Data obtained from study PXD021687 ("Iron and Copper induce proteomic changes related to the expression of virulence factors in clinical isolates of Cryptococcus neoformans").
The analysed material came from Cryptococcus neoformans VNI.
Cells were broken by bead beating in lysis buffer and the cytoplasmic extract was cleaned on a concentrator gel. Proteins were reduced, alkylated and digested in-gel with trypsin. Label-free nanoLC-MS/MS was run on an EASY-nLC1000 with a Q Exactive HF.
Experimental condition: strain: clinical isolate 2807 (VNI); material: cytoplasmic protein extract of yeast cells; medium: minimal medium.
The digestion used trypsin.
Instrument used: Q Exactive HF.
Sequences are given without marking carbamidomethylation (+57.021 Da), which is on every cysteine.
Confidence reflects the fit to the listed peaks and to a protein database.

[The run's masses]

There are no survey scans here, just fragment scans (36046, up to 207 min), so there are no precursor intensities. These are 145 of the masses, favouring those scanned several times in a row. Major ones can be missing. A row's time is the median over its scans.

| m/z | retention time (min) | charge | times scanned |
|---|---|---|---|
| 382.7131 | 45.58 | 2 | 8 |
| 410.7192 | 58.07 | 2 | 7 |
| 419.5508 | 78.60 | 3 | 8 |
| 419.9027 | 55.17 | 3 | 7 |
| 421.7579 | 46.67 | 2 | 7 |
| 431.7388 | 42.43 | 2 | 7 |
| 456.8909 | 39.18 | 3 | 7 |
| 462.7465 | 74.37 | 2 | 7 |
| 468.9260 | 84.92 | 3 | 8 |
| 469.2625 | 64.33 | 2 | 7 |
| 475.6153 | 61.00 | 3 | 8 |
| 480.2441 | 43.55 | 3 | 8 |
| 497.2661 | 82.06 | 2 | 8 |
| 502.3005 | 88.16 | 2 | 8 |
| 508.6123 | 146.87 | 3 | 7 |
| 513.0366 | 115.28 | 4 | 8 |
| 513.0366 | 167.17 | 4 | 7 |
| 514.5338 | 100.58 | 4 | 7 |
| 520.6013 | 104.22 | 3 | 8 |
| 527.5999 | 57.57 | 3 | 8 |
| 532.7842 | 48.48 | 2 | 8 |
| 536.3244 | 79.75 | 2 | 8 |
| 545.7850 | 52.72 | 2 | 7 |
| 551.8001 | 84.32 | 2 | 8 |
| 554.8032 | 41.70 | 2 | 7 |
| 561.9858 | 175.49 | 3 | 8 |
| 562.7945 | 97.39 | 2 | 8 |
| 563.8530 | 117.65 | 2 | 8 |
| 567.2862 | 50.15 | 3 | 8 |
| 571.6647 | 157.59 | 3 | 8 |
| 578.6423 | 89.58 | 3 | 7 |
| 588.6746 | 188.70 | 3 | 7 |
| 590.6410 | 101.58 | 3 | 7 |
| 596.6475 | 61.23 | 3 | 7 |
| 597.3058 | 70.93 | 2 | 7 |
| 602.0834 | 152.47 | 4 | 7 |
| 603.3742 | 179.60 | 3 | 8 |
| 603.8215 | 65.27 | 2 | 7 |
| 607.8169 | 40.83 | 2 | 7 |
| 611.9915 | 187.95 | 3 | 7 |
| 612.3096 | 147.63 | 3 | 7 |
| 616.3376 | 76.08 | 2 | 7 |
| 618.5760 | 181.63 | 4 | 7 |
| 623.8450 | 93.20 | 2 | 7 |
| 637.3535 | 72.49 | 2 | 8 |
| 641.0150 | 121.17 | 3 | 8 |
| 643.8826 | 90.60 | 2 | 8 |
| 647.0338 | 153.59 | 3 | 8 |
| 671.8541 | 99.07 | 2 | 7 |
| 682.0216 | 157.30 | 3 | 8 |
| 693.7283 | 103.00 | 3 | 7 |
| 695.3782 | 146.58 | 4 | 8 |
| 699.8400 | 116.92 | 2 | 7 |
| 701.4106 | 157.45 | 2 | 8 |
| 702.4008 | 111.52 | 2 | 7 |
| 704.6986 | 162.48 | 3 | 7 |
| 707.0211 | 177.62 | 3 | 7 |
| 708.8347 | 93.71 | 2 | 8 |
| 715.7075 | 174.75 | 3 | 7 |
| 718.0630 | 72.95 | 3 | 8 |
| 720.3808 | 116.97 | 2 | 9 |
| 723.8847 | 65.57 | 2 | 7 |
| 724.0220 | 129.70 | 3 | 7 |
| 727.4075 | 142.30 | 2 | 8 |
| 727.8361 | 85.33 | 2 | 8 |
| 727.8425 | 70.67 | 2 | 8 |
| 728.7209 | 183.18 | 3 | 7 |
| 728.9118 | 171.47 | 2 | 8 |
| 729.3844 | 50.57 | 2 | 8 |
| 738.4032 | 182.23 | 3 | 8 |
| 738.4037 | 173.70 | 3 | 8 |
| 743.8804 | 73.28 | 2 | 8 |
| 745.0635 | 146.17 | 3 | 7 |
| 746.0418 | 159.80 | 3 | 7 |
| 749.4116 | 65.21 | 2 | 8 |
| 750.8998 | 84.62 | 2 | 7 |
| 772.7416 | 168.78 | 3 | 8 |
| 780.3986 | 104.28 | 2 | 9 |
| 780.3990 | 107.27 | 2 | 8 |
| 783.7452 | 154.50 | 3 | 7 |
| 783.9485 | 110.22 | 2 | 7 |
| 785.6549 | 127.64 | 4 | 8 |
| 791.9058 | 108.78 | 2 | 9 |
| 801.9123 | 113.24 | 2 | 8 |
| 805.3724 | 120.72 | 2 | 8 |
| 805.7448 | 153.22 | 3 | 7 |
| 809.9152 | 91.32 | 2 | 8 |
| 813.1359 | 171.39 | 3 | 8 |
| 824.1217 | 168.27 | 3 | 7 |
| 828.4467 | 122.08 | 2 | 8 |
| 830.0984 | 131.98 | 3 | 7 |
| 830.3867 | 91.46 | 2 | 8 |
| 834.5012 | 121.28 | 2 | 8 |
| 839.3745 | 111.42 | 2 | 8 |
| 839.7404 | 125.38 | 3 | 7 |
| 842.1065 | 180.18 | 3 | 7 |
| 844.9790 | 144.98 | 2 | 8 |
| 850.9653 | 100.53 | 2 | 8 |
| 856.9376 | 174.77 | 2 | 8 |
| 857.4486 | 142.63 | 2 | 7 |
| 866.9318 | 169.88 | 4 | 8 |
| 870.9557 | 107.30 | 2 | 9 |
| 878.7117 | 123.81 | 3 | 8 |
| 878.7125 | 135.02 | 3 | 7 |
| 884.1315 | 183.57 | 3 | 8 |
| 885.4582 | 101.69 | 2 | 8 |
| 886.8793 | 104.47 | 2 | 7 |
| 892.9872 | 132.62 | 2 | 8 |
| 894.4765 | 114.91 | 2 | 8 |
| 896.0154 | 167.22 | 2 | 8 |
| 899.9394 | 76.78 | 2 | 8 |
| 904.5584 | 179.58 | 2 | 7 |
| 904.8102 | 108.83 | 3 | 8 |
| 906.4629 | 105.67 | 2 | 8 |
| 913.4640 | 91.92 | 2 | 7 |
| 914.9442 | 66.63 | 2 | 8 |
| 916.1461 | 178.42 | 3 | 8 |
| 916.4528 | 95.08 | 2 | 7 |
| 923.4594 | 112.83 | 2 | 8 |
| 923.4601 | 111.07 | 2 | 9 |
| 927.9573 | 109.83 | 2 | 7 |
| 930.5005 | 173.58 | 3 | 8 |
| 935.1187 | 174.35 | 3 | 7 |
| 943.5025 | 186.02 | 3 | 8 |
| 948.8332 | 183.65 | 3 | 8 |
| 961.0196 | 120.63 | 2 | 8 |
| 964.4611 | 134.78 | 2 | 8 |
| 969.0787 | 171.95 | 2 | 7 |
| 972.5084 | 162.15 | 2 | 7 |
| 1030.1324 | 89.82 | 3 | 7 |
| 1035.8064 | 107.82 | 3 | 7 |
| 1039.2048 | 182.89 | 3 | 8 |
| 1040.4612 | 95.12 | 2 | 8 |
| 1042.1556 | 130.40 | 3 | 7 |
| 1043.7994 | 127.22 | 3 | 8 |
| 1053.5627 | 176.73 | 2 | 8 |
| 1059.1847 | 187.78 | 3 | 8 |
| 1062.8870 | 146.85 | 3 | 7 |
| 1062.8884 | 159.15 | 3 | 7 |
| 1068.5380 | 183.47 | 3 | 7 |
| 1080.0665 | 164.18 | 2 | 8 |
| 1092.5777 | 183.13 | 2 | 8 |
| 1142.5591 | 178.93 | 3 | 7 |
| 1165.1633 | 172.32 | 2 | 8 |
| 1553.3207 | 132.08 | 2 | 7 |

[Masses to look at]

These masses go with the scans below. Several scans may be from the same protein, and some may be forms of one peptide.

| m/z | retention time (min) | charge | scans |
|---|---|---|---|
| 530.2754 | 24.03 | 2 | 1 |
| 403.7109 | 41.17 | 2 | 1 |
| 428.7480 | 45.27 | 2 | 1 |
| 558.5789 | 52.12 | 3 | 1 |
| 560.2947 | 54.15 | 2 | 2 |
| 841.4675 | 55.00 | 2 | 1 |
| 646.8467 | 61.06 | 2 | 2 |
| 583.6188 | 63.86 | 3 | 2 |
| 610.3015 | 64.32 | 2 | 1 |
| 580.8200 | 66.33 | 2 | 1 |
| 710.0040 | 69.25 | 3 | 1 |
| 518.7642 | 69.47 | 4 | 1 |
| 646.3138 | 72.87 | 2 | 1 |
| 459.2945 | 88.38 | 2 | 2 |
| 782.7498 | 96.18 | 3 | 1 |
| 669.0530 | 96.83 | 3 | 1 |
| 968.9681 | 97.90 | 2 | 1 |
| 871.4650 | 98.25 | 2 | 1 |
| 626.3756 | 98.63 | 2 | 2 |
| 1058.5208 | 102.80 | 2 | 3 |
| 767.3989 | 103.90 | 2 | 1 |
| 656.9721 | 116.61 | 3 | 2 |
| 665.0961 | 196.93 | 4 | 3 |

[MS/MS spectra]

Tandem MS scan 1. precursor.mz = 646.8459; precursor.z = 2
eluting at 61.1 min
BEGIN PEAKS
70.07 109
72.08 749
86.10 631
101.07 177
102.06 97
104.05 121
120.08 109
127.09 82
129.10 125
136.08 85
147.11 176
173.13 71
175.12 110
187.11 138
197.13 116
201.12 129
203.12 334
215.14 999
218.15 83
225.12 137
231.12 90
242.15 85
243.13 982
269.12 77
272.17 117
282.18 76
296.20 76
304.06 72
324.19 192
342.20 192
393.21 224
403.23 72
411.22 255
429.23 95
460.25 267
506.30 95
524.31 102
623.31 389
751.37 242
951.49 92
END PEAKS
Matches:
- EIVSLQYGGGAAK (prob. 0.99)
From: Protein transport protein SEC31 (CNAG_04803, J9VT51)
Annotated peaks: 215.14 a2, 243.13 b2, 72.08 imm(V), 86.10 imm(L/I), 623.31 y7, 460.25 y6, 411.22 b4-H2O, 751.37 y8, 324.19 b3-H2O, 342.20 b3, 101.07 imm(Q), 147.11 y1, 187.11 internal VS, 225.12 b2-H2O, 201.12 y2-NH3, 129.10 y1-H2O, 524.31 b5-H2O, 102.06 a1, 429.23 b4, 951.49 y10, 242.15 internal LQ, 136.08 imm(Y), 218.15 y2, 403.23 y5

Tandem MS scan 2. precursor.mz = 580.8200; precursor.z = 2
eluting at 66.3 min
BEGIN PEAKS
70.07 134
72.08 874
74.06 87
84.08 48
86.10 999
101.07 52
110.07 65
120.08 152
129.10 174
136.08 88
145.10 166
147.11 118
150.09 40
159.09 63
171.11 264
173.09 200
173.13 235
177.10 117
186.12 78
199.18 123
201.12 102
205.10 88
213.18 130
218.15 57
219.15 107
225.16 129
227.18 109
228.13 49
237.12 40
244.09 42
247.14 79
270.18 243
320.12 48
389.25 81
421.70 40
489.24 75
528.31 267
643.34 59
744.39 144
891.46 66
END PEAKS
Matches:
- IGVFTDPNVAK (prob. 0.99)
From: hydroxyacid-oxoacid transhydrogenase (CNAG_07316, J9VDH1)
Annotated peaks: 86.10 imm(L/I), 72.08 imm(V), 528.31 y5, 171.11 b2, 270.18 b3, 129.10 y1-H2O, 120.08 imm(F), 744.39 y7, 70.07 imm(P), 147.11 y1, 219.15 internal VF-CO, 201.12 y2-NH3, 74.06 imm(T), 247.14 internal VF, 891.46 y8, 643.34 y6, 218.15 y2, 84.08 imm(K-NH3)

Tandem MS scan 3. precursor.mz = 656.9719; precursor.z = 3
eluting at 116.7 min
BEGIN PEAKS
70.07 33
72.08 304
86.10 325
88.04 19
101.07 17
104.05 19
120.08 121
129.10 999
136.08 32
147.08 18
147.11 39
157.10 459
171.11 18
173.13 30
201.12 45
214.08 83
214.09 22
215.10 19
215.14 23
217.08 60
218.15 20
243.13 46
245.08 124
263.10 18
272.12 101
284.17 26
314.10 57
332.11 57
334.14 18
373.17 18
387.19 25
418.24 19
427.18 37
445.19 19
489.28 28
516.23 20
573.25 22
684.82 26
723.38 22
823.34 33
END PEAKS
Matches:
- GVDESLADFVLSYCEHK (prob. 0.90)
From: Complement component 1 Q subcomponent-binding protein, mitochondrial (CNAG_00280, J9VEI4)
Annotated peaks: 129.10 a2, 157.10 b2, 86.10 imm(L/I), 72.08 imm(V), 245.08 internal DE, 120.08 imm(F), 272.12 b3, 217.08 internal ES, 332.11 internal DES, 314.10 internal DES-H2O, 201.12 internal SL, 147.11 y1, 823.34 y6, 136.08 imm(Y), 173.13 internal SL-CO, 284.17 y2, 684.82 y11++, 387.19 internal SLAD, 573.25 y4, 88.04 imm(D), 215.10 internal VD, 445.19 internal DESL, 334.14 internal ADF, 263.10 internal DF

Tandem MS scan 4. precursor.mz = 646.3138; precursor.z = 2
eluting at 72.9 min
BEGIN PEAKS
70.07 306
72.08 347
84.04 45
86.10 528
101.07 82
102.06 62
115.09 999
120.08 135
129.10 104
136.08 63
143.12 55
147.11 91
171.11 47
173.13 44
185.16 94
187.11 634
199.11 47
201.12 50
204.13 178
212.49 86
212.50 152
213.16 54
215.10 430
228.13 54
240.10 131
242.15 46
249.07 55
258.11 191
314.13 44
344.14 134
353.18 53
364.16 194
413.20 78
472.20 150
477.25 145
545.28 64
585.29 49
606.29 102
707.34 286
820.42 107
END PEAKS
Matches:
- DVEQLTELCGK (prob. 0.99)
From: Pyrimidine-specific carbamoyl phosphate synthase-aspartate carbamoyl transferase (CNAG_07373, J9VF80)
Annotated peaks: 187.11 a2, 86.10 imm(L/I), 215.10 b2, 72.08 imm(V), 707.34 y6, 364.16 y3, 258.11 internal EQ, 204.13 y2, 472.20 b4, 477.25 y4, 344.14 b3, 240.10 internal EQ-H2O, 820.42 y7, 129.10 y1-H2O, 606.29 y5, 147.11 y1, 101.07 imm(Q), 102.06 imm(E), 585.29 b5, 242.15 internal QL, 84.04 imm(E-H2O)

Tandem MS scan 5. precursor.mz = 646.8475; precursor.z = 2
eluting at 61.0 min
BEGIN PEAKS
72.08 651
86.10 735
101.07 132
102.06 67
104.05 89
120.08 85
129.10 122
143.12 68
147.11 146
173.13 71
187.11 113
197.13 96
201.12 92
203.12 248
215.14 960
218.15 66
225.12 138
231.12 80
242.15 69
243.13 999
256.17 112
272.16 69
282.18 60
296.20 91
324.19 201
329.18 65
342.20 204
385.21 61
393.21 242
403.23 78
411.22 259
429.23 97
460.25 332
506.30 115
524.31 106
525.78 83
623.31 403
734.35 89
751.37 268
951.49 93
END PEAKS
The same precursor as scan 1 and at about the same time. Shared peaks include that scan's b4, y1, y2, y5, y6, y7, y8 and y10.
Matches:
- EIVSLQYGGGAAK (prob. 0.99)
From: Protein transport protein SEC31 (CNAG_04803, J9VT51)
Annotated peaks: 243.13 b2, 215.14 a2, 86.10 imm(L/I), 72.08 imm(V), 623.31 y7, 460.25 y6, 751.37 y8, 411.22 b4-H2O, 342.20 b3, 324.19 b3-H2O, 147.11 y1, 225.12 b2-H2O, 101.07 imm(Q), 129.10 y1-H2O, 187.11 internal VS, 524.31 b5-H2O, 429.23 b4, 951.49 y10, 201.12 y2-NH3, 734.35 y8-NH3, 525.78 y11++, 403.23 y5, 242.15 internal LQ, 272.16 y3-NH3, 102.06 a1, 218.15 y2, 329.18 y4-NH3

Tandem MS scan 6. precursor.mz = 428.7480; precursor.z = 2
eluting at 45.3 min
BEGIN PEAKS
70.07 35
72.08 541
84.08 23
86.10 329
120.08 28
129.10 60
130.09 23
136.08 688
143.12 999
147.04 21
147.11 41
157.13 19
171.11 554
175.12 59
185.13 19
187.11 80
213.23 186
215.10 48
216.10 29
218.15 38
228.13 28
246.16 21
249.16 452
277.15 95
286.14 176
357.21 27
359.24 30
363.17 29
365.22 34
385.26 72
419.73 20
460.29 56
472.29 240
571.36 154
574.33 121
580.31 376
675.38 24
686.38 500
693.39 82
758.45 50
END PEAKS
Matches:
- GIDKPQAK (prob. 0.85)
- something else (prob. 0.15)
From: Long-chain fatty acid transporter (CNAG_01191, J9VKG5)
Annotated peaks: 143.12 a2, 171.11 b2, 686.38 y6, 86.10 imm(L/I), 286.14 b3, 571.36 y5, 129.10 y1-H2O, 147.11 y1, 218.15 y2, 70.07 imm(P), 357.21 internal IDK, 84.08 imm(K-NH3), 130.09 y1-NH3
Likely also present: VALNTLAR (2+), giving 175.12 y1, 246.16 y2, 359.24 y3, 460.29 y4, 574.33 y5, 758.45 y7

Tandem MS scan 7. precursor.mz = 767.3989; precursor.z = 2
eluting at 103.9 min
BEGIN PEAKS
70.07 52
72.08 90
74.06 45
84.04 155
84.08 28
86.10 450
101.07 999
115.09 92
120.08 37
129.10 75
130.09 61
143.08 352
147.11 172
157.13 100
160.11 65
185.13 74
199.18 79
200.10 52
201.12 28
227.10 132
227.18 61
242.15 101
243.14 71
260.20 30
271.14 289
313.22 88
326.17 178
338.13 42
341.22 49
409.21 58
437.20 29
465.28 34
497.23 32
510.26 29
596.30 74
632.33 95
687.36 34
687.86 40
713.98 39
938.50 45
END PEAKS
Matches:
- AAQPEVPAFIESFK (prob. 0.55)
- something else (prob. 0.45)
From: Complement component 1 Q subcomponent-binding protein, mitochondrial (CNAG_00280, J9VEI4), if the peptide is right
Annotated peaks: 101.07 imm(Q), 86.10 imm(L/I), 143.08 b2, 271.14 b3, 326.17 internal PEV, 147.11 y1, 84.04 imm(E-H2O), 227.10 internal PE, 632.33 y11++, 115.09 a2, 72.08 imm(V), 129.10 y1-H2O, 596.30 b6, 243.14 a3, 130.09 y1-NH3, 200.10 internal AQ, 70.07 imm(P), 938.50 y8, 687.86 y12-H2O++ 13C, 120.08 imm(F), 687.36 y12-H2O++, 497.23 b5, 510.26 y4, 84.08 imm(K-NH3)

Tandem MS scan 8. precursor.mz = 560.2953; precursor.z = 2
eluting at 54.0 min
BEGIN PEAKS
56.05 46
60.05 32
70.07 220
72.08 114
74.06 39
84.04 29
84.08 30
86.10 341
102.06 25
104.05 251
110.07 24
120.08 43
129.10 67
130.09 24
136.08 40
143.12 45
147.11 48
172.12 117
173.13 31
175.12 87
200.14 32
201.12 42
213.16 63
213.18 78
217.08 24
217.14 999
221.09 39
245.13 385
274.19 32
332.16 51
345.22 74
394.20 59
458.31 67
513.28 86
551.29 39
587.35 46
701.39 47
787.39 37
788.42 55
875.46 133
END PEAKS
Matches:
- MLSSNELAVR (prob. 0.99)
From: Pyrimidine-specific carbamoyl phosphate synthase-aspartate carbamoyl transferase (CNAG_07373, J9VF80)
Annotated peaks: 217.14 a2, 245.13 b2, 86.10 imm(L/I), 104.05 imm(M), 875.46 y8, 72.08 imm(V), 175.12 y1, 345.22 y3, 458.31 y4, 788.42 y7, 332.16 b3, 701.39 y6, 587.35 y5, 201.12 internal LS, 551.29 p-H2O++, 60.05 imm(S), 274.19 y2, 173.13 internal LS-CO, 84.04 imm(E-H2O), 102.06 imm(E)

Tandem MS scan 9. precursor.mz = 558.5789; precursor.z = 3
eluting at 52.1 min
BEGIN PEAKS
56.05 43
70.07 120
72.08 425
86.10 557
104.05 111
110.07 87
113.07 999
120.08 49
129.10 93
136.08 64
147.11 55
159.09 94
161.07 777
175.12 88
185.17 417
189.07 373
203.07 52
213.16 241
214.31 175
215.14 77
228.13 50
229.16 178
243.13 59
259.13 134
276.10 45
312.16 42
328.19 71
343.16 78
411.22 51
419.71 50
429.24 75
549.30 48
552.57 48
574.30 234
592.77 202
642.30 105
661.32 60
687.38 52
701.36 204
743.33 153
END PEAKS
Matches:
- GMSDVCWHPEQATR (prob. 0.99)
From: Protein transport protein SEC31 (CNAG_04803, J9VT51)
Annotated peaks: 161.07 a2, 72.08 imm(V), 189.07 b2, 701.36 y6, 592.77 y9++, 743.33 y12++, 70.07 imm(P), 104.05 imm(M), 642.30 y10++, 159.09 imm(W), 175.12 y1, 110.07 imm(H), 203.07 internal SD, 419.71 y7++, 552.57 p-H2O+++, 276.10 b3
Likely also present: VLDTLEGNVR (2+), giving 213.16 b2, 328.19 b3, 429.24 b4, 574.30 y5, 687.38 y6

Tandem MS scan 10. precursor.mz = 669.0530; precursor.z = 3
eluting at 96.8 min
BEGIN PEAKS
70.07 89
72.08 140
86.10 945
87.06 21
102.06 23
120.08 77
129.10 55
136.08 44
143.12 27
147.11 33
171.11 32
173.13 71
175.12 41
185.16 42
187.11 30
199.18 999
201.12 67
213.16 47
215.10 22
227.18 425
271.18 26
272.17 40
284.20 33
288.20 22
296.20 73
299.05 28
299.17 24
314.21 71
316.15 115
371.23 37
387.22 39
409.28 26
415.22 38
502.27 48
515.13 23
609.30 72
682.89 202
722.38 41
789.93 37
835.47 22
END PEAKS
Matches:
- LISIDVPGGELAANIAAKPR (prob. 0.90)
From: Pyrimidine-specific carbamoyl phosphate synthase-aspartate carbamoyl transferase (CNAG_07373, J9VF80)
Annotated peaks: 199.18 a2, 86.10 imm(L/I), 227.18 b2, 682.89 y14++, 72.08 imm(V), 316.15 internal SID, 70.07 imm(P), 296.20 b3-H2O, 173.13 internal IS-CO, 314.21 b3, 201.12 internal IS, 175.12 y1, 272.17 y2, 415.22 internal SIDV, 789.93 y16++, 187.11 internal DV-CO, 271.18 internal AAK, 409.28 b4-H2O, 299.17 internal ANI, 102.06 imm(E), 215.10 internal DV, 87.06 imm(N)

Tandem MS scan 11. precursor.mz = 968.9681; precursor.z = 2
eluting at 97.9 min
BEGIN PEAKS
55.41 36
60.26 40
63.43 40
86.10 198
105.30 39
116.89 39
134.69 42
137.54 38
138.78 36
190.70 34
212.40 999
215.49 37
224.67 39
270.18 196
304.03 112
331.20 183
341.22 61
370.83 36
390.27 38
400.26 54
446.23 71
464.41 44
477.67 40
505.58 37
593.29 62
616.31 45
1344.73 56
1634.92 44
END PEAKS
Matches:
- GVLASGMETGEVNVFDPSK (prob. 0.90)
From: Protein transport protein SEC31 (CNAG_04803, J9VT51)
Annotated peaks: 86.10 imm(L/I), 270.18 b3, 331.20 y3, 446.23 y4, 593.29 y5, 341.22 b4, 616.31 b7

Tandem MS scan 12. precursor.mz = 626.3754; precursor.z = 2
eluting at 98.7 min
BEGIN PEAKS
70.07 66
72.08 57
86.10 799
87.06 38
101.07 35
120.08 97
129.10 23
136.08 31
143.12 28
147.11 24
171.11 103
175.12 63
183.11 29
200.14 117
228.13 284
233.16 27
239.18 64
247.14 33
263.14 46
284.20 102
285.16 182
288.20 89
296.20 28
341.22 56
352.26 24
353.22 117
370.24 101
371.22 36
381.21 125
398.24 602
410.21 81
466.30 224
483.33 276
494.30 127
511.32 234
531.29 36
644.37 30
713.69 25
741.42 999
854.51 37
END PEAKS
Matches:
- LGLNIPLNEIR (prob. 0.99)
From: Pyrimidine-specific carbamoyl phosphate synthase-aspartate carbamoyl transferase (CNAG_07373, J9VF80)
Annotated peaks: 741.42 y6, 86.10 imm(L/I), 398.24 b4, 228.13 internal LN, 483.33 a5, 511.32 b5, 285.16 internal GLN, 494.30 b5-NH3, 381.21 b4-NH3, 200.14 internal LN-CO, 171.11 b2, 284.20 b3, 370.24 a4, 288.20 y2, 70.07 imm(P), 175.12 y1, 341.22 internal LNI, 87.06 imm(N), 854.51 y7, 531.29 y4, 371.22 y6++, 644.37 y5, 143.12 a2

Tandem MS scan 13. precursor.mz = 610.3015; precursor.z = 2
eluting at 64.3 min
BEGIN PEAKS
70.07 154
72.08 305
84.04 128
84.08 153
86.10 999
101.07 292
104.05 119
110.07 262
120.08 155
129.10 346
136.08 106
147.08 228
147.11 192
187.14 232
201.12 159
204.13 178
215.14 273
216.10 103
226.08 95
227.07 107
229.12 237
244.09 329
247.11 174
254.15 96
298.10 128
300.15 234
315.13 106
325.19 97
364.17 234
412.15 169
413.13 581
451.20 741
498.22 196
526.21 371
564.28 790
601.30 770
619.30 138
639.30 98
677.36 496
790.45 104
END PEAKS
Matches:
- QDADLLLSCGK (prob. 0.99)
From: Protein transport protein SEC31 (CNAG_04803, J9VT51)
Annotated peaks: 86.10 imm(L/I), 564.28 y5, 601.30 p-H2O++, 451.20 y4, 413.13 b4-NH3, 677.36 y6, 526.21 b5-NH3, 129.10 y1-H2O, 244.09 b2, 101.07 a1, 229.12 internal DL, 300.15 internal ADL, 364.17 y3, 147.11 y1, 204.13 y2, 412.15 b4-H2O, 201.12 internal LS, 84.08 imm(K-NH3), 84.04 imm(Q-NH3), 298.10 b3-NH3, 227.07 b2-NH3, 315.13 b3, 790.45 y7, 216.10 a2, 639.30 b6-NH3, 226.08 b2-H2O

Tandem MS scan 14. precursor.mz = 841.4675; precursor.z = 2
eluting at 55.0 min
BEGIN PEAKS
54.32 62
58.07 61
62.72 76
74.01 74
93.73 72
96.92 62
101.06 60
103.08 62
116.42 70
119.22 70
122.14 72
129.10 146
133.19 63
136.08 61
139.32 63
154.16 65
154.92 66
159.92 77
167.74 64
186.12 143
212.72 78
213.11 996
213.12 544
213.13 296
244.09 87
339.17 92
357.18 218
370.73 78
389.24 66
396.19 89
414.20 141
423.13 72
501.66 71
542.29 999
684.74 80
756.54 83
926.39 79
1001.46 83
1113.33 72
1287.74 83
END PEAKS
Matches:
- LGGEGKPPLGSITVNSR (prob. 0.60)
- something else (prob. 0.40)
From: Protein transport protein SEC31 (CNAG_04803, J9VT51), if the peptide is right
Annotated peaks: 542.29 b6, 357.18 b4, 414.20 b5, 339.17 b4-H2O, 396.19 b5-H2O, 244.09 internal GGE

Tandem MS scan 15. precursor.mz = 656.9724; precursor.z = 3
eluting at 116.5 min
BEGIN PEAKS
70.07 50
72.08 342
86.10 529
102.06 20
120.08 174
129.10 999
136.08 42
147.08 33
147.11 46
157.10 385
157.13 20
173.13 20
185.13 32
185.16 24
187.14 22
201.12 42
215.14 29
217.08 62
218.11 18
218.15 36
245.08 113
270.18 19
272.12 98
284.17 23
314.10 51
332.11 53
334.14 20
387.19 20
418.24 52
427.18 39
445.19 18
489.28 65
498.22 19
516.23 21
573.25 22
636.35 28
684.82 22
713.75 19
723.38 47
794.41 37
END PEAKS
The same precursor as scan 3 and at about the same time. Shared peaks include scan 3's b2, b3, y1, y2, y4 and y11++.
Matches:
- GVDESLADFVLSYCEHK (prob. 0.90)
From: Complement component 1 Q subcomponent-binding protein, mitochondrial (CNAG_00280, J9VEI4)
Annotated peaks: 129.10 a2, 86.10 imm(L/I), 157.10 b2, 72.08 imm(V), 120.08 imm(F), 245.08 internal DE, 272.12 b3, 217.08 internal ES, 332.11 internal DES, 314.10 internal DES-H2O, 147.11 y1, 136.08 imm(Y), 201.12 internal SL, 185.13 internal LA, 284.17 y2, 573.25 y4, 684.82 y11++, 102.06 imm(E), 173.13 internal SL-CO, 334.14 internal ADF, 157.13 internal LA-CO, 387.19 internal SLAD, 445.19 internal DESL
Likely also present: ITGSGCQLGSVIASFAATAR (3+), giving 215.14 b2, 418.24 y4, 489.28 y5, 636.35 y6, 723.38 y7, 794.41 y8

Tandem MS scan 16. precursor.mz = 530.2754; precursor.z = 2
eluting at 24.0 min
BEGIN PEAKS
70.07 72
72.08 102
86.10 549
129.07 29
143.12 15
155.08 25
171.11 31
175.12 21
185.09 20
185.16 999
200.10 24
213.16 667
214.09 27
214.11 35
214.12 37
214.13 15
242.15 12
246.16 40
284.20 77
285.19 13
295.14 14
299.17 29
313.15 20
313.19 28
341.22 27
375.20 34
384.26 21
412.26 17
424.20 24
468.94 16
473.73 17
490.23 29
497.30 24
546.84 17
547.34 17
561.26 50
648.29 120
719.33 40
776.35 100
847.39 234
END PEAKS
Matches:
- IVAGASADEAR (prob. 0.99)
From: Protein transport protein SEC31 (CNAG_04803, J9VT51)
Annotated peaks: 185.16 a2, 213.16 b2, 86.10 imm(L/I), 847.39 y9, 648.29 y6, 72.08 imm(V), 776.35 y8, 284.20 b3, 561.26 y5, 246.16 y2, 719.33 y7, 375.20 y3, 171.11 internal VA, 490.23 y4, 299.17 internal VAGA, 129.07 internal AG, 341.22 b4, 200.10 internal AGA, 424.20 y9++, 175.12 y1, 384.26 a5, 473.73 y10++, 412.26 b5, 143.12 internal VA-CO

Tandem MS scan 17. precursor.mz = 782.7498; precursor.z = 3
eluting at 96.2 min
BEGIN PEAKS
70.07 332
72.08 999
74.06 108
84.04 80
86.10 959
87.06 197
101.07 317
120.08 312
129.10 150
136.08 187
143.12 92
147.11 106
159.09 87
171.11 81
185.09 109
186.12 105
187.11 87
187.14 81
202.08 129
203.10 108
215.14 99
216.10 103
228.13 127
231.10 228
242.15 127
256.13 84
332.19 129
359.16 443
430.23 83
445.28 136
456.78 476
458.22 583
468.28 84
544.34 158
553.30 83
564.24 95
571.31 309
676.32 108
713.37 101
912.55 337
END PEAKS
Matches:
- TEQVISQYNASNVPSALVLNAK (prob. 0.90)
From: Pyrimidine-specific carbamoyl phosphate synthase-aspartate carbamoyl transferase (CNAG_07373, J9VF80)
Annotated peaks: 72.08 imm(V), 86.10 imm(L/I), 458.22 b4, 456.78 y9++, 359.16 b3, 912.55 y9, 70.07 imm(P), 101.07 imm(Q), 571.31 b5, 231.10 b2, 87.06 imm(N), 136.08 imm(Y), 544.34 y5, 129.10 y1-H2O, 445.28 y4, 332.19 y3, 202.08 internal SN, 228.13 internal QV, 185.09 internal PS, 74.06 y1++, 203.10 a2, 147.11 y1, 216.10 internal SQ, 468.28 internal PSALV, 256.13 internal PSA, 430.23 a4, 553.30 b5-H2O, 84.04 imm(E-H2O)

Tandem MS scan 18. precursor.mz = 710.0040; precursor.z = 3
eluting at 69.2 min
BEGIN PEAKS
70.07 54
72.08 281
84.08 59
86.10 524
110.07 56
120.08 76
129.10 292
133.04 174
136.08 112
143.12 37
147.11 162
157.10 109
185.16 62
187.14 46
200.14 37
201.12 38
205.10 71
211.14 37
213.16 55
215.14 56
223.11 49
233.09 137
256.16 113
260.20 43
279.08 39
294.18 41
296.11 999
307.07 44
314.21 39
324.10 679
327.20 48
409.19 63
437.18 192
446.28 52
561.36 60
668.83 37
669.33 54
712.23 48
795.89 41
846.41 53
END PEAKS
Matches:
- CYITSQNHGYEVDVTTLK (prob. 0.90)
From: Pyrimidine-specific carbamoyl phosphate synthase-aspartate carbamoyl transferase (CNAG_07373, J9VF80)
Annotated peaks: 296.11 a2, 324.10 b2, 86.10 imm(L/I), 129.10 y1-H2O, 72.08 imm(V), 437.18 b3, 133.04 a1, 147.11 y1, 136.08 imm(Y), 409.19 a3, 561.36 y5, 84.08 imm(K-NH3), 215.14 internal IT, 110.07 imm(H), 846.41 y15++, 187.14 internal IT-CO, 260.20 y2, 795.89 y14++, 201.12 internal VT

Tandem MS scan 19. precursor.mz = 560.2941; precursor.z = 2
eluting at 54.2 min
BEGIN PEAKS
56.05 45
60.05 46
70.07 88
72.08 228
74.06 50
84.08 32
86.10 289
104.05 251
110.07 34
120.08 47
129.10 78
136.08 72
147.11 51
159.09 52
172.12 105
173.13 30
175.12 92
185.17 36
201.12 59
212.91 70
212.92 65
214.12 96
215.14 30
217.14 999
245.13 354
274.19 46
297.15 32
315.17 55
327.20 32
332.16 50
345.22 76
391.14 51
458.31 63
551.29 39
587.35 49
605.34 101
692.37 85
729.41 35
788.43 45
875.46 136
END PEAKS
The same precursor as scan 8 and at about the same time. Shared peaks include that scan's b3, y1, y2, y3, y4, y5, y7 and y8.
Matches:
- MLSSNELAVR (prob. 0.99)
From: Pyrimidine-specific carbamoyl phosphate synthase-aspartate carbamoyl transferase (CNAG_07373, J9VF80)
Annotated peaks: 217.14 a2, 245.13 b2, 86.10 imm(L/I), 104.05 imm(M), 72.08 imm(V), 875.46 y8, 175.12 y1, 345.22 y3, 458.31 y4, 201.12 internal LS, 332.16 b3, 587.35 y5, 60.05 imm(S), 274.19 y2, 788.43 y7, 551.29 p-H2O++, 173.13 internal LS-CO

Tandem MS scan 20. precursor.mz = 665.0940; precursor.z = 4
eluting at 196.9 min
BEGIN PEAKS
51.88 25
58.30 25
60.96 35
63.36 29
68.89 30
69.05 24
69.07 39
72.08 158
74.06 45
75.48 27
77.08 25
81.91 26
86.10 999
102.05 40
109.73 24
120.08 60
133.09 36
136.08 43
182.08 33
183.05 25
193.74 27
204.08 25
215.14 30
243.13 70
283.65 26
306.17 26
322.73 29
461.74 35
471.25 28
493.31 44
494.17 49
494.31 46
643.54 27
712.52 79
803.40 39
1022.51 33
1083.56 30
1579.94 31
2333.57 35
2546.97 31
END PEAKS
Matches: no peptide assigned

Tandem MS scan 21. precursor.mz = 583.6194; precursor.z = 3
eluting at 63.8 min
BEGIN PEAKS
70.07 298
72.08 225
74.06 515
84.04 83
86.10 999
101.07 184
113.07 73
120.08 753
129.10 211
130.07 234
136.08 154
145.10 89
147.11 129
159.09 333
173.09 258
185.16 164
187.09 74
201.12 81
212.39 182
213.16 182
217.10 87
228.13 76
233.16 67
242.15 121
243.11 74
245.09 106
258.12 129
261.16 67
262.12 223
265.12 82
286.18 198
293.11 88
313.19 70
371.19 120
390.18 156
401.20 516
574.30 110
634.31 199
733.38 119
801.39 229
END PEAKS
Matches:
- FNQLAWSTPSTTHMK (prob. 0.90)
From: Protein transport protein SEC31 (CNAG_04803, J9VT51)
Annotated peaks: 86.10 imm(L/I), 120.08 imm(F), 401.20 y7++, 74.06 y1++, 159.09 imm(W), 70.07 imm(P), 801.39 y7, 262.12 b2, 129.10 y1-H2O, 101.07 imm(Q), 390.18 b3, 258.12 internal AW, 147.11 y1, 242.15 internal QL, 574.30 b5, 245.09 b2-NH3, 84.04 imm(Q-NH3), 243.11 internal NQ, 313.19 internal QLA

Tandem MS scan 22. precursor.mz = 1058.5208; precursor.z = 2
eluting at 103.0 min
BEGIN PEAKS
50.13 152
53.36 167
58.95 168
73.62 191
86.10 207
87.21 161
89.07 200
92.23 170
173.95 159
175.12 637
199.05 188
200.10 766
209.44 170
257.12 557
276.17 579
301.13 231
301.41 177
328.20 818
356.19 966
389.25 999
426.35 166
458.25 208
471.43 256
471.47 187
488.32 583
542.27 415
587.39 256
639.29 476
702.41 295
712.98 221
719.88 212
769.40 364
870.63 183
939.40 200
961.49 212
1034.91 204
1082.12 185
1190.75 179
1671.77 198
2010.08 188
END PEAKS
Matches:
- AQGVWNIEDAAGSDDVVLTR (prob. 0.99)
From: Complement component 1 Q subcomponent-binding protein, mitochondrial (CNAG_00280, J9VEI4)
Annotated peaks: 389.25 y3, 356.19 b4, 328.20 a4, 200.10 b2, 175.12 y1, 488.32 y4, 276.17 y2, 257.12 b3, 639.29 b6-NH3, 542.27 b5, 769.40 b7, 702.41 y6, 587.39 y5, 301.13 internal WN, 961.49 y9, 86.10 imm(L/I)

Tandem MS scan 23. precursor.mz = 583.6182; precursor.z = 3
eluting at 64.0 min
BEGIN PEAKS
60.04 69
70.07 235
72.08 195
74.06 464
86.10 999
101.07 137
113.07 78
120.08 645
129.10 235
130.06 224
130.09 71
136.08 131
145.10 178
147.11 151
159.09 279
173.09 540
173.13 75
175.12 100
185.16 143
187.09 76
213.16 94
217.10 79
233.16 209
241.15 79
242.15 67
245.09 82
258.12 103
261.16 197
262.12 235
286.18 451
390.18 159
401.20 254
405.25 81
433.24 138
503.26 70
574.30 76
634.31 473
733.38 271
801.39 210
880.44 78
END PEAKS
Same precursor as scan 21 and at about the same time. Recurring here: scan 21's b2, b3, b5, y1, y1++, y7 and y7++.
Matches:
- FNQLAWSTPSTTHMK (prob. 0.90)
From: Protein transport protein SEC31 (CNAG_04803, J9VT51)
Annotated peaks: 86.10 imm(L/I), 120.08 imm(F), 74.06 y1++, 159.09 imm(W), 401.20 y7++, 70.07 imm(P), 262.12 b2, 129.10 y1-H2O, 801.39 y7, 390.18 b3, 147.11 y1, 101.07 imm(Q), 258.12 internal AW, 245.09 b2-NH3, 574.30 b5, 130.09 y1-NH3, 503.26 b4, 60.04 imm(S), 242.15 internal QL

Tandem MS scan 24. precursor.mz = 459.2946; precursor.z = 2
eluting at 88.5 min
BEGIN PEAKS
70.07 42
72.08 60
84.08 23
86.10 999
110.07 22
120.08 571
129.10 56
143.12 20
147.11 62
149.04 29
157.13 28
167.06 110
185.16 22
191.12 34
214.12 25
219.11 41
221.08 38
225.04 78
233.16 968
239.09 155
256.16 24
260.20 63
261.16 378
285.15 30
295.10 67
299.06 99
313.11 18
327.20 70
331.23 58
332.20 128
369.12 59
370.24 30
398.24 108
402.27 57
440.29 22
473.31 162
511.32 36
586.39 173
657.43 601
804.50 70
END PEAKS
Matches:
- LFAIAAALK (prob. 0.99)
From: Pyrimidine-specific carbamoyl phosphate synthase-aspartate carbamoyl transferase (CNAG_07373, J9VF80)
Annotated peaks: 86.10 imm(L/I), 233.16 a2, 657.43 y7, 120.08 imm(F), 261.16 b2, 586.39 y6, 473.31 y5, 332.20 b3, 804.50 y8, 327.20 internal AIAA, 260.20 y2, 147.11 y1, 331.23 y3, 402.27 y4, 129.10 y1-H2O, 219.11 internal FA, 191.12 internal FA-CO, 214.12 internal AAA, 256.16 internal AIA, 84.08 imm(K-NH3)

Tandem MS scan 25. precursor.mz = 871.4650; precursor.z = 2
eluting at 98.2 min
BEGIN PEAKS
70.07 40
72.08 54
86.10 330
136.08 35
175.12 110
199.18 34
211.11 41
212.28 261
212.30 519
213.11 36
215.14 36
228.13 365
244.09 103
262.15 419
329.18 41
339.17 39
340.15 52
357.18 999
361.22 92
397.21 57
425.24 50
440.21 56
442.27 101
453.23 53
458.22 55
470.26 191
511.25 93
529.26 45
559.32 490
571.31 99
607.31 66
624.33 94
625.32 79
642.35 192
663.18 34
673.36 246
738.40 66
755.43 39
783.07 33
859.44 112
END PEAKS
Matches:
- LNEITALQWNPTVSR (prob. 0.98)
From: Protein transport protein SEC31 (CNAG_04803, J9VT51)
Annotated peaks: 357.18 b3, 559.32 y5, 262.15 y2, 228.13 b2, 86.10 imm(L/I), 673.36 y6, 642.35 b6, 470.26 b4, 859.44 y7, 175.12 y1, 244.09 internal NE, 442.27 a4, 571.31 b5, 624.33 b6-H2O, 361.22 y3, 625.32 b6-NH3, 738.40 b7-NH3, 458.22 internal NEIT, 72.08 imm(V), 453.23 b4-NH3, 340.15 b3-NH3, 211.11 b2-NH3, 329.18 a3, 70.07 imm(P), 755.43 b7, 339.17 b3-H2O, 215.14 internal IT

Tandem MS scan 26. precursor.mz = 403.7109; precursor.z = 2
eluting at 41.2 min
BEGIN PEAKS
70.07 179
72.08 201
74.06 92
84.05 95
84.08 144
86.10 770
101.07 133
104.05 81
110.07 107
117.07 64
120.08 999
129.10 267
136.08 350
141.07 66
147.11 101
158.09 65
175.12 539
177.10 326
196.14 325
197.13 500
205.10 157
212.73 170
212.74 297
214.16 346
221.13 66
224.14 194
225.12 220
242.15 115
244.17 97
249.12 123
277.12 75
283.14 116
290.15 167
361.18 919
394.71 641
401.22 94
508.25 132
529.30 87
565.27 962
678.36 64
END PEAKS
Matches:
- QLGFADR (prob. 0.99)
From: Pyrimidine-specific carbamoyl phosphate synthase-aspartate carbamoyl transferase (CNAG_07373, J9VF80)
Annotated peaks: 120.08 imm(F), 565.27 y5, 361.18 y3, 86.10 imm(L/I), 394.71 p-H2O++, 175.12 y1, 214.16 a2, 177.10 internal GF-CO, 225.12 b2-NH3, 224.14 b2-H2O, 290.15 y2, 205.10 internal GF, 101.07 a1, 508.25 y4, 242.15 b2, 84.05 imm(Q-NH3), 158.09 y1-NH3, 678.36 y6

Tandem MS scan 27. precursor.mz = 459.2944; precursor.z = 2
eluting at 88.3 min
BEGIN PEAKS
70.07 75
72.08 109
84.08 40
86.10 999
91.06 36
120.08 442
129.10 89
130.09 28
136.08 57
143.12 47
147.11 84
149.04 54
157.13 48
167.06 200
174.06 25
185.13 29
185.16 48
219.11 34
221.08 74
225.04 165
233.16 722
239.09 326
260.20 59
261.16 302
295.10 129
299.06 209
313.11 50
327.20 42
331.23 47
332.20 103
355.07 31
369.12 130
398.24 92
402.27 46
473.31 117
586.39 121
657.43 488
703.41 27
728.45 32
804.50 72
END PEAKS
Same precursor as scan 24 and at about the same time. Recurring here: that scan's y1, y2, y3, y4, y5, y6, y7 and y8.
Matches:
- LFAIAAALK (prob. 0.99)
From: Pyrimidine-specific carbamoyl phosphate synthase-aspartate carbamoyl transferase (CNAG_07373, J9VF80)
Annotated peaks: 86.10 imm(L/I), 233.16 a2, 657.43 y7, 120.08 imm(F), 261.16 b2, 586.39 y6, 473.31 y5, 332.20 b3, 129.10 y1-H2O, 147.11 y1, 804.50 y8, 260.20 y2, 157.13 internal AI-CO, 331.23 y3, 402.27 y4, 327.20 internal AIAA, 84.08 imm(K-NH3), 219.11 internal FA, 185.13 internal AI, 130.09 y1-NH3

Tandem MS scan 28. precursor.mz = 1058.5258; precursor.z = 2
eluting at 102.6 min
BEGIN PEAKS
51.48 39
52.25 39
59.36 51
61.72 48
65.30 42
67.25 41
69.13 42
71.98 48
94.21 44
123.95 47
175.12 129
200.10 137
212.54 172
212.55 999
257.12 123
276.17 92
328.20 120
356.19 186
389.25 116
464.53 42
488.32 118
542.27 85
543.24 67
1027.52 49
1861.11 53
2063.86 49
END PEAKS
The same precursor as scan 22 and at about the same time. Recurring here: scan 22's b2, b3, b4, b5, y1, y2, y3 and y4.
Matches:
- AQGVWNIEDAAGSDDVVLTR (prob. 0.90)
From: Complement component 1 Q subcomponent-binding protein, mitochondrial (CNAG_00280, J9VEI4)
Annotated peaks: 356.19 b4, 200.10 b2, 175.12 y1, 257.12 b3, 328.20 a4, 488.32 y4, 389.25 y3, 276.17 y2, 542.27 b5

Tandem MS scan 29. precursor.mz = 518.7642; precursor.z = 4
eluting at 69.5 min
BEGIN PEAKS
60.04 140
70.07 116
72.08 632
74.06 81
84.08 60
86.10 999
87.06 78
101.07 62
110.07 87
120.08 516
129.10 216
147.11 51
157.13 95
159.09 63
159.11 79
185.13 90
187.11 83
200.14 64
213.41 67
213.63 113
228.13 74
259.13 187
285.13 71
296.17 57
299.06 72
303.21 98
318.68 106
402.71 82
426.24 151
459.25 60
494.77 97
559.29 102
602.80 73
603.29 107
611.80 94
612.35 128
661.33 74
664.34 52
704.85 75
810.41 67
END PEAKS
Matches:
- SGKPFFSVQFHPESAPGPR (prob. 0.90)
From: Pyrimidine-specific carbamoyl phosphate synthase-aspartate carbamoyl transferase (CNAG_07373, J9VF80)
Annotated peaks: 72.08 imm(V), 120.08 imm(F), 426.24 y4, 60.04 a1, 70.07 imm(P), 213.63 y4++, 603.29 y11-NH3++, 611.80 y11++, 110.07 imm(H), 187.11 internal SV, 159.11 internal SV-CO, 704.85 y13++, 228.13 internal VQ, 661.33 y12++, 602.80 y11-H2O++, 285.13 internal FH, 810.41 y8, 200.14 internal VQ-CO, 101.07 imm(Q), 84.08 imm(K-NH3), 664.34 b6

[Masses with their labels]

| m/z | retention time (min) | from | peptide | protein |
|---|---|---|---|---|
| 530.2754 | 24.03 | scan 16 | IVAGASADEAR | Protein transport protein SEC31 (J9VT51) |
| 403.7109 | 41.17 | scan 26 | QLGFADR | Pyrimidine-specific carbamoyl phosphate synthase-aspartate carbamoyl transferase (J9VF80) |
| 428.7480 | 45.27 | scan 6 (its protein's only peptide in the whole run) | GIDKPQAK | Long-chain fatty acid transporter (J9VKG5) (rests on one peptide) |
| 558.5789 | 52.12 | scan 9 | GMSDVCWHPEQATR | Protein transport protein SEC31 (J9VT51) |
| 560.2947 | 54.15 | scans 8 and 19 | MLSSNELAVR | Pyrimidine-specific carbamoyl phosphate synthase-aspartate carbamoyl transferase (J9VF80) |
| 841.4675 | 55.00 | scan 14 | LGGEGKPPLGSITVNSR (uncertain) | Protein transport protein SEC31 (J9VT51), if the peptide is right |
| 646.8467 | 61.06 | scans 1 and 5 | EIVSLQYGGGAAK | Protein transport protein SEC31 (J9VT51) |
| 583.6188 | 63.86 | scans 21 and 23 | FNQLAWSTPSTTHMK | Protein transport protein SEC31 (J9VT51) |
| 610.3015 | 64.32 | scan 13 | QDADLLLSCGK | Protein transport protein SEC31 (J9VT51) |
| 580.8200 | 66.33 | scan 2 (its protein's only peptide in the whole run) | IGVFTDPNVAK | hydroxyacid-oxoacid transhydrogenase (J9VDH1) (rests on one peptide) |
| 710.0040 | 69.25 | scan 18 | CYITSQNHGYEVDVTTLK | Pyrimidine-specific carbamoyl phosphate synthase-aspartate carbamoyl transferase (J9VF80) |
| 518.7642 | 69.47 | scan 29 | SGKPFFSVQFHPESAPGPR | Pyrimidine-specific carbamoyl phosphate synthase-aspartate carbamoyl transferase (J9VF80) |
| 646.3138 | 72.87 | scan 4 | DVEQLTELCGK | Pyrimidine-specific carbamoyl phosphate synthase-aspartate carbamoyl transferase (J9VF80) |
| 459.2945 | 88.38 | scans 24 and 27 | LFAIAAALK | Pyrimidine-specific carbamoyl phosphate synthase-aspartate carbamoyl transferase (J9VF80) |
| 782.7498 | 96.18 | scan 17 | TEQVISQYNASNVPSALVLNAK | Pyrimidine-specific carbamoyl phosphate synthase-aspartate carbamoyl transferase (J9VF80) |
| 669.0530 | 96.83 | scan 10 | LISIDVPGGELAANIAAKPR | Pyrimidine-specific carbamoyl phosphate synthase-aspartate carbamoyl transferase (J9VF80) |
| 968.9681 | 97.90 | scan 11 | GVLASGMETGEVNVFDPSK | Protein transport protein SEC31 (J9VT51) |
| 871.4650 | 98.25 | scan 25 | LNEITALQWNPTVSR | Protein transport protein SEC31 (J9VT51) |
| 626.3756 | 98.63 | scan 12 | LGLNIPLNEIR | Pyrimidine-specific carbamoyl phosphate synthase-aspartate carbamoyl transferase (J9VF80) |
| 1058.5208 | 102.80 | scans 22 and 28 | AQGVWNIEDAAGSDDVVLTR | Complement component 1 Q subcomponent-binding protein, mitochondrial (J9VEI4) |
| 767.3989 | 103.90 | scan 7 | AAQPEVPAFIESFK (uncertain) | Complement component 1 Q subcomponent-binding protein, mitochondrial (J9VEI4), if the peptide is right |
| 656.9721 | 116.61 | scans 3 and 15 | GVDESLADFVLSYCEHK | Complement component 1 Q subcomponent-binding protein, mitochondrial (J9VEI4) |
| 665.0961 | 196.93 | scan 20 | unassigned | - |

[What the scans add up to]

- Scans 1, 5, 9, 11, 13, 16, 21, 23 and 25: 7 peptides of Protein transport protein SEC31 (CNAG_04803, J9VT51). These scans cover residues 75-119, 174-188, 209-221, 239-252 and 295-305 of its 1442 residues. Scan 14 may belong here too.
- Scans 3, 15, 22 and 28: 2 peptides of Complement component 1 Q subcomponent-binding protein, mitochondrial (CNAG_00280, J9VEI4). These scans cover residues 94-113 and 233-249 of its 267 residues. Scan 7 may belong here too.
- Scans 4, 8, 10, 12, 17, 18, 19, 24, 26, 27 and 29: 9 peptides of Pyrimidine-specific carbamoyl phosphate synthase-aspartate carbamoyl transferase (CNAG_07373, J9VF80). These scans cover residues 455-472, 495-513, 535-554, 732-742, 871-881, 974-982, 1010-1038 and 1043-1052 of its 2333 residues.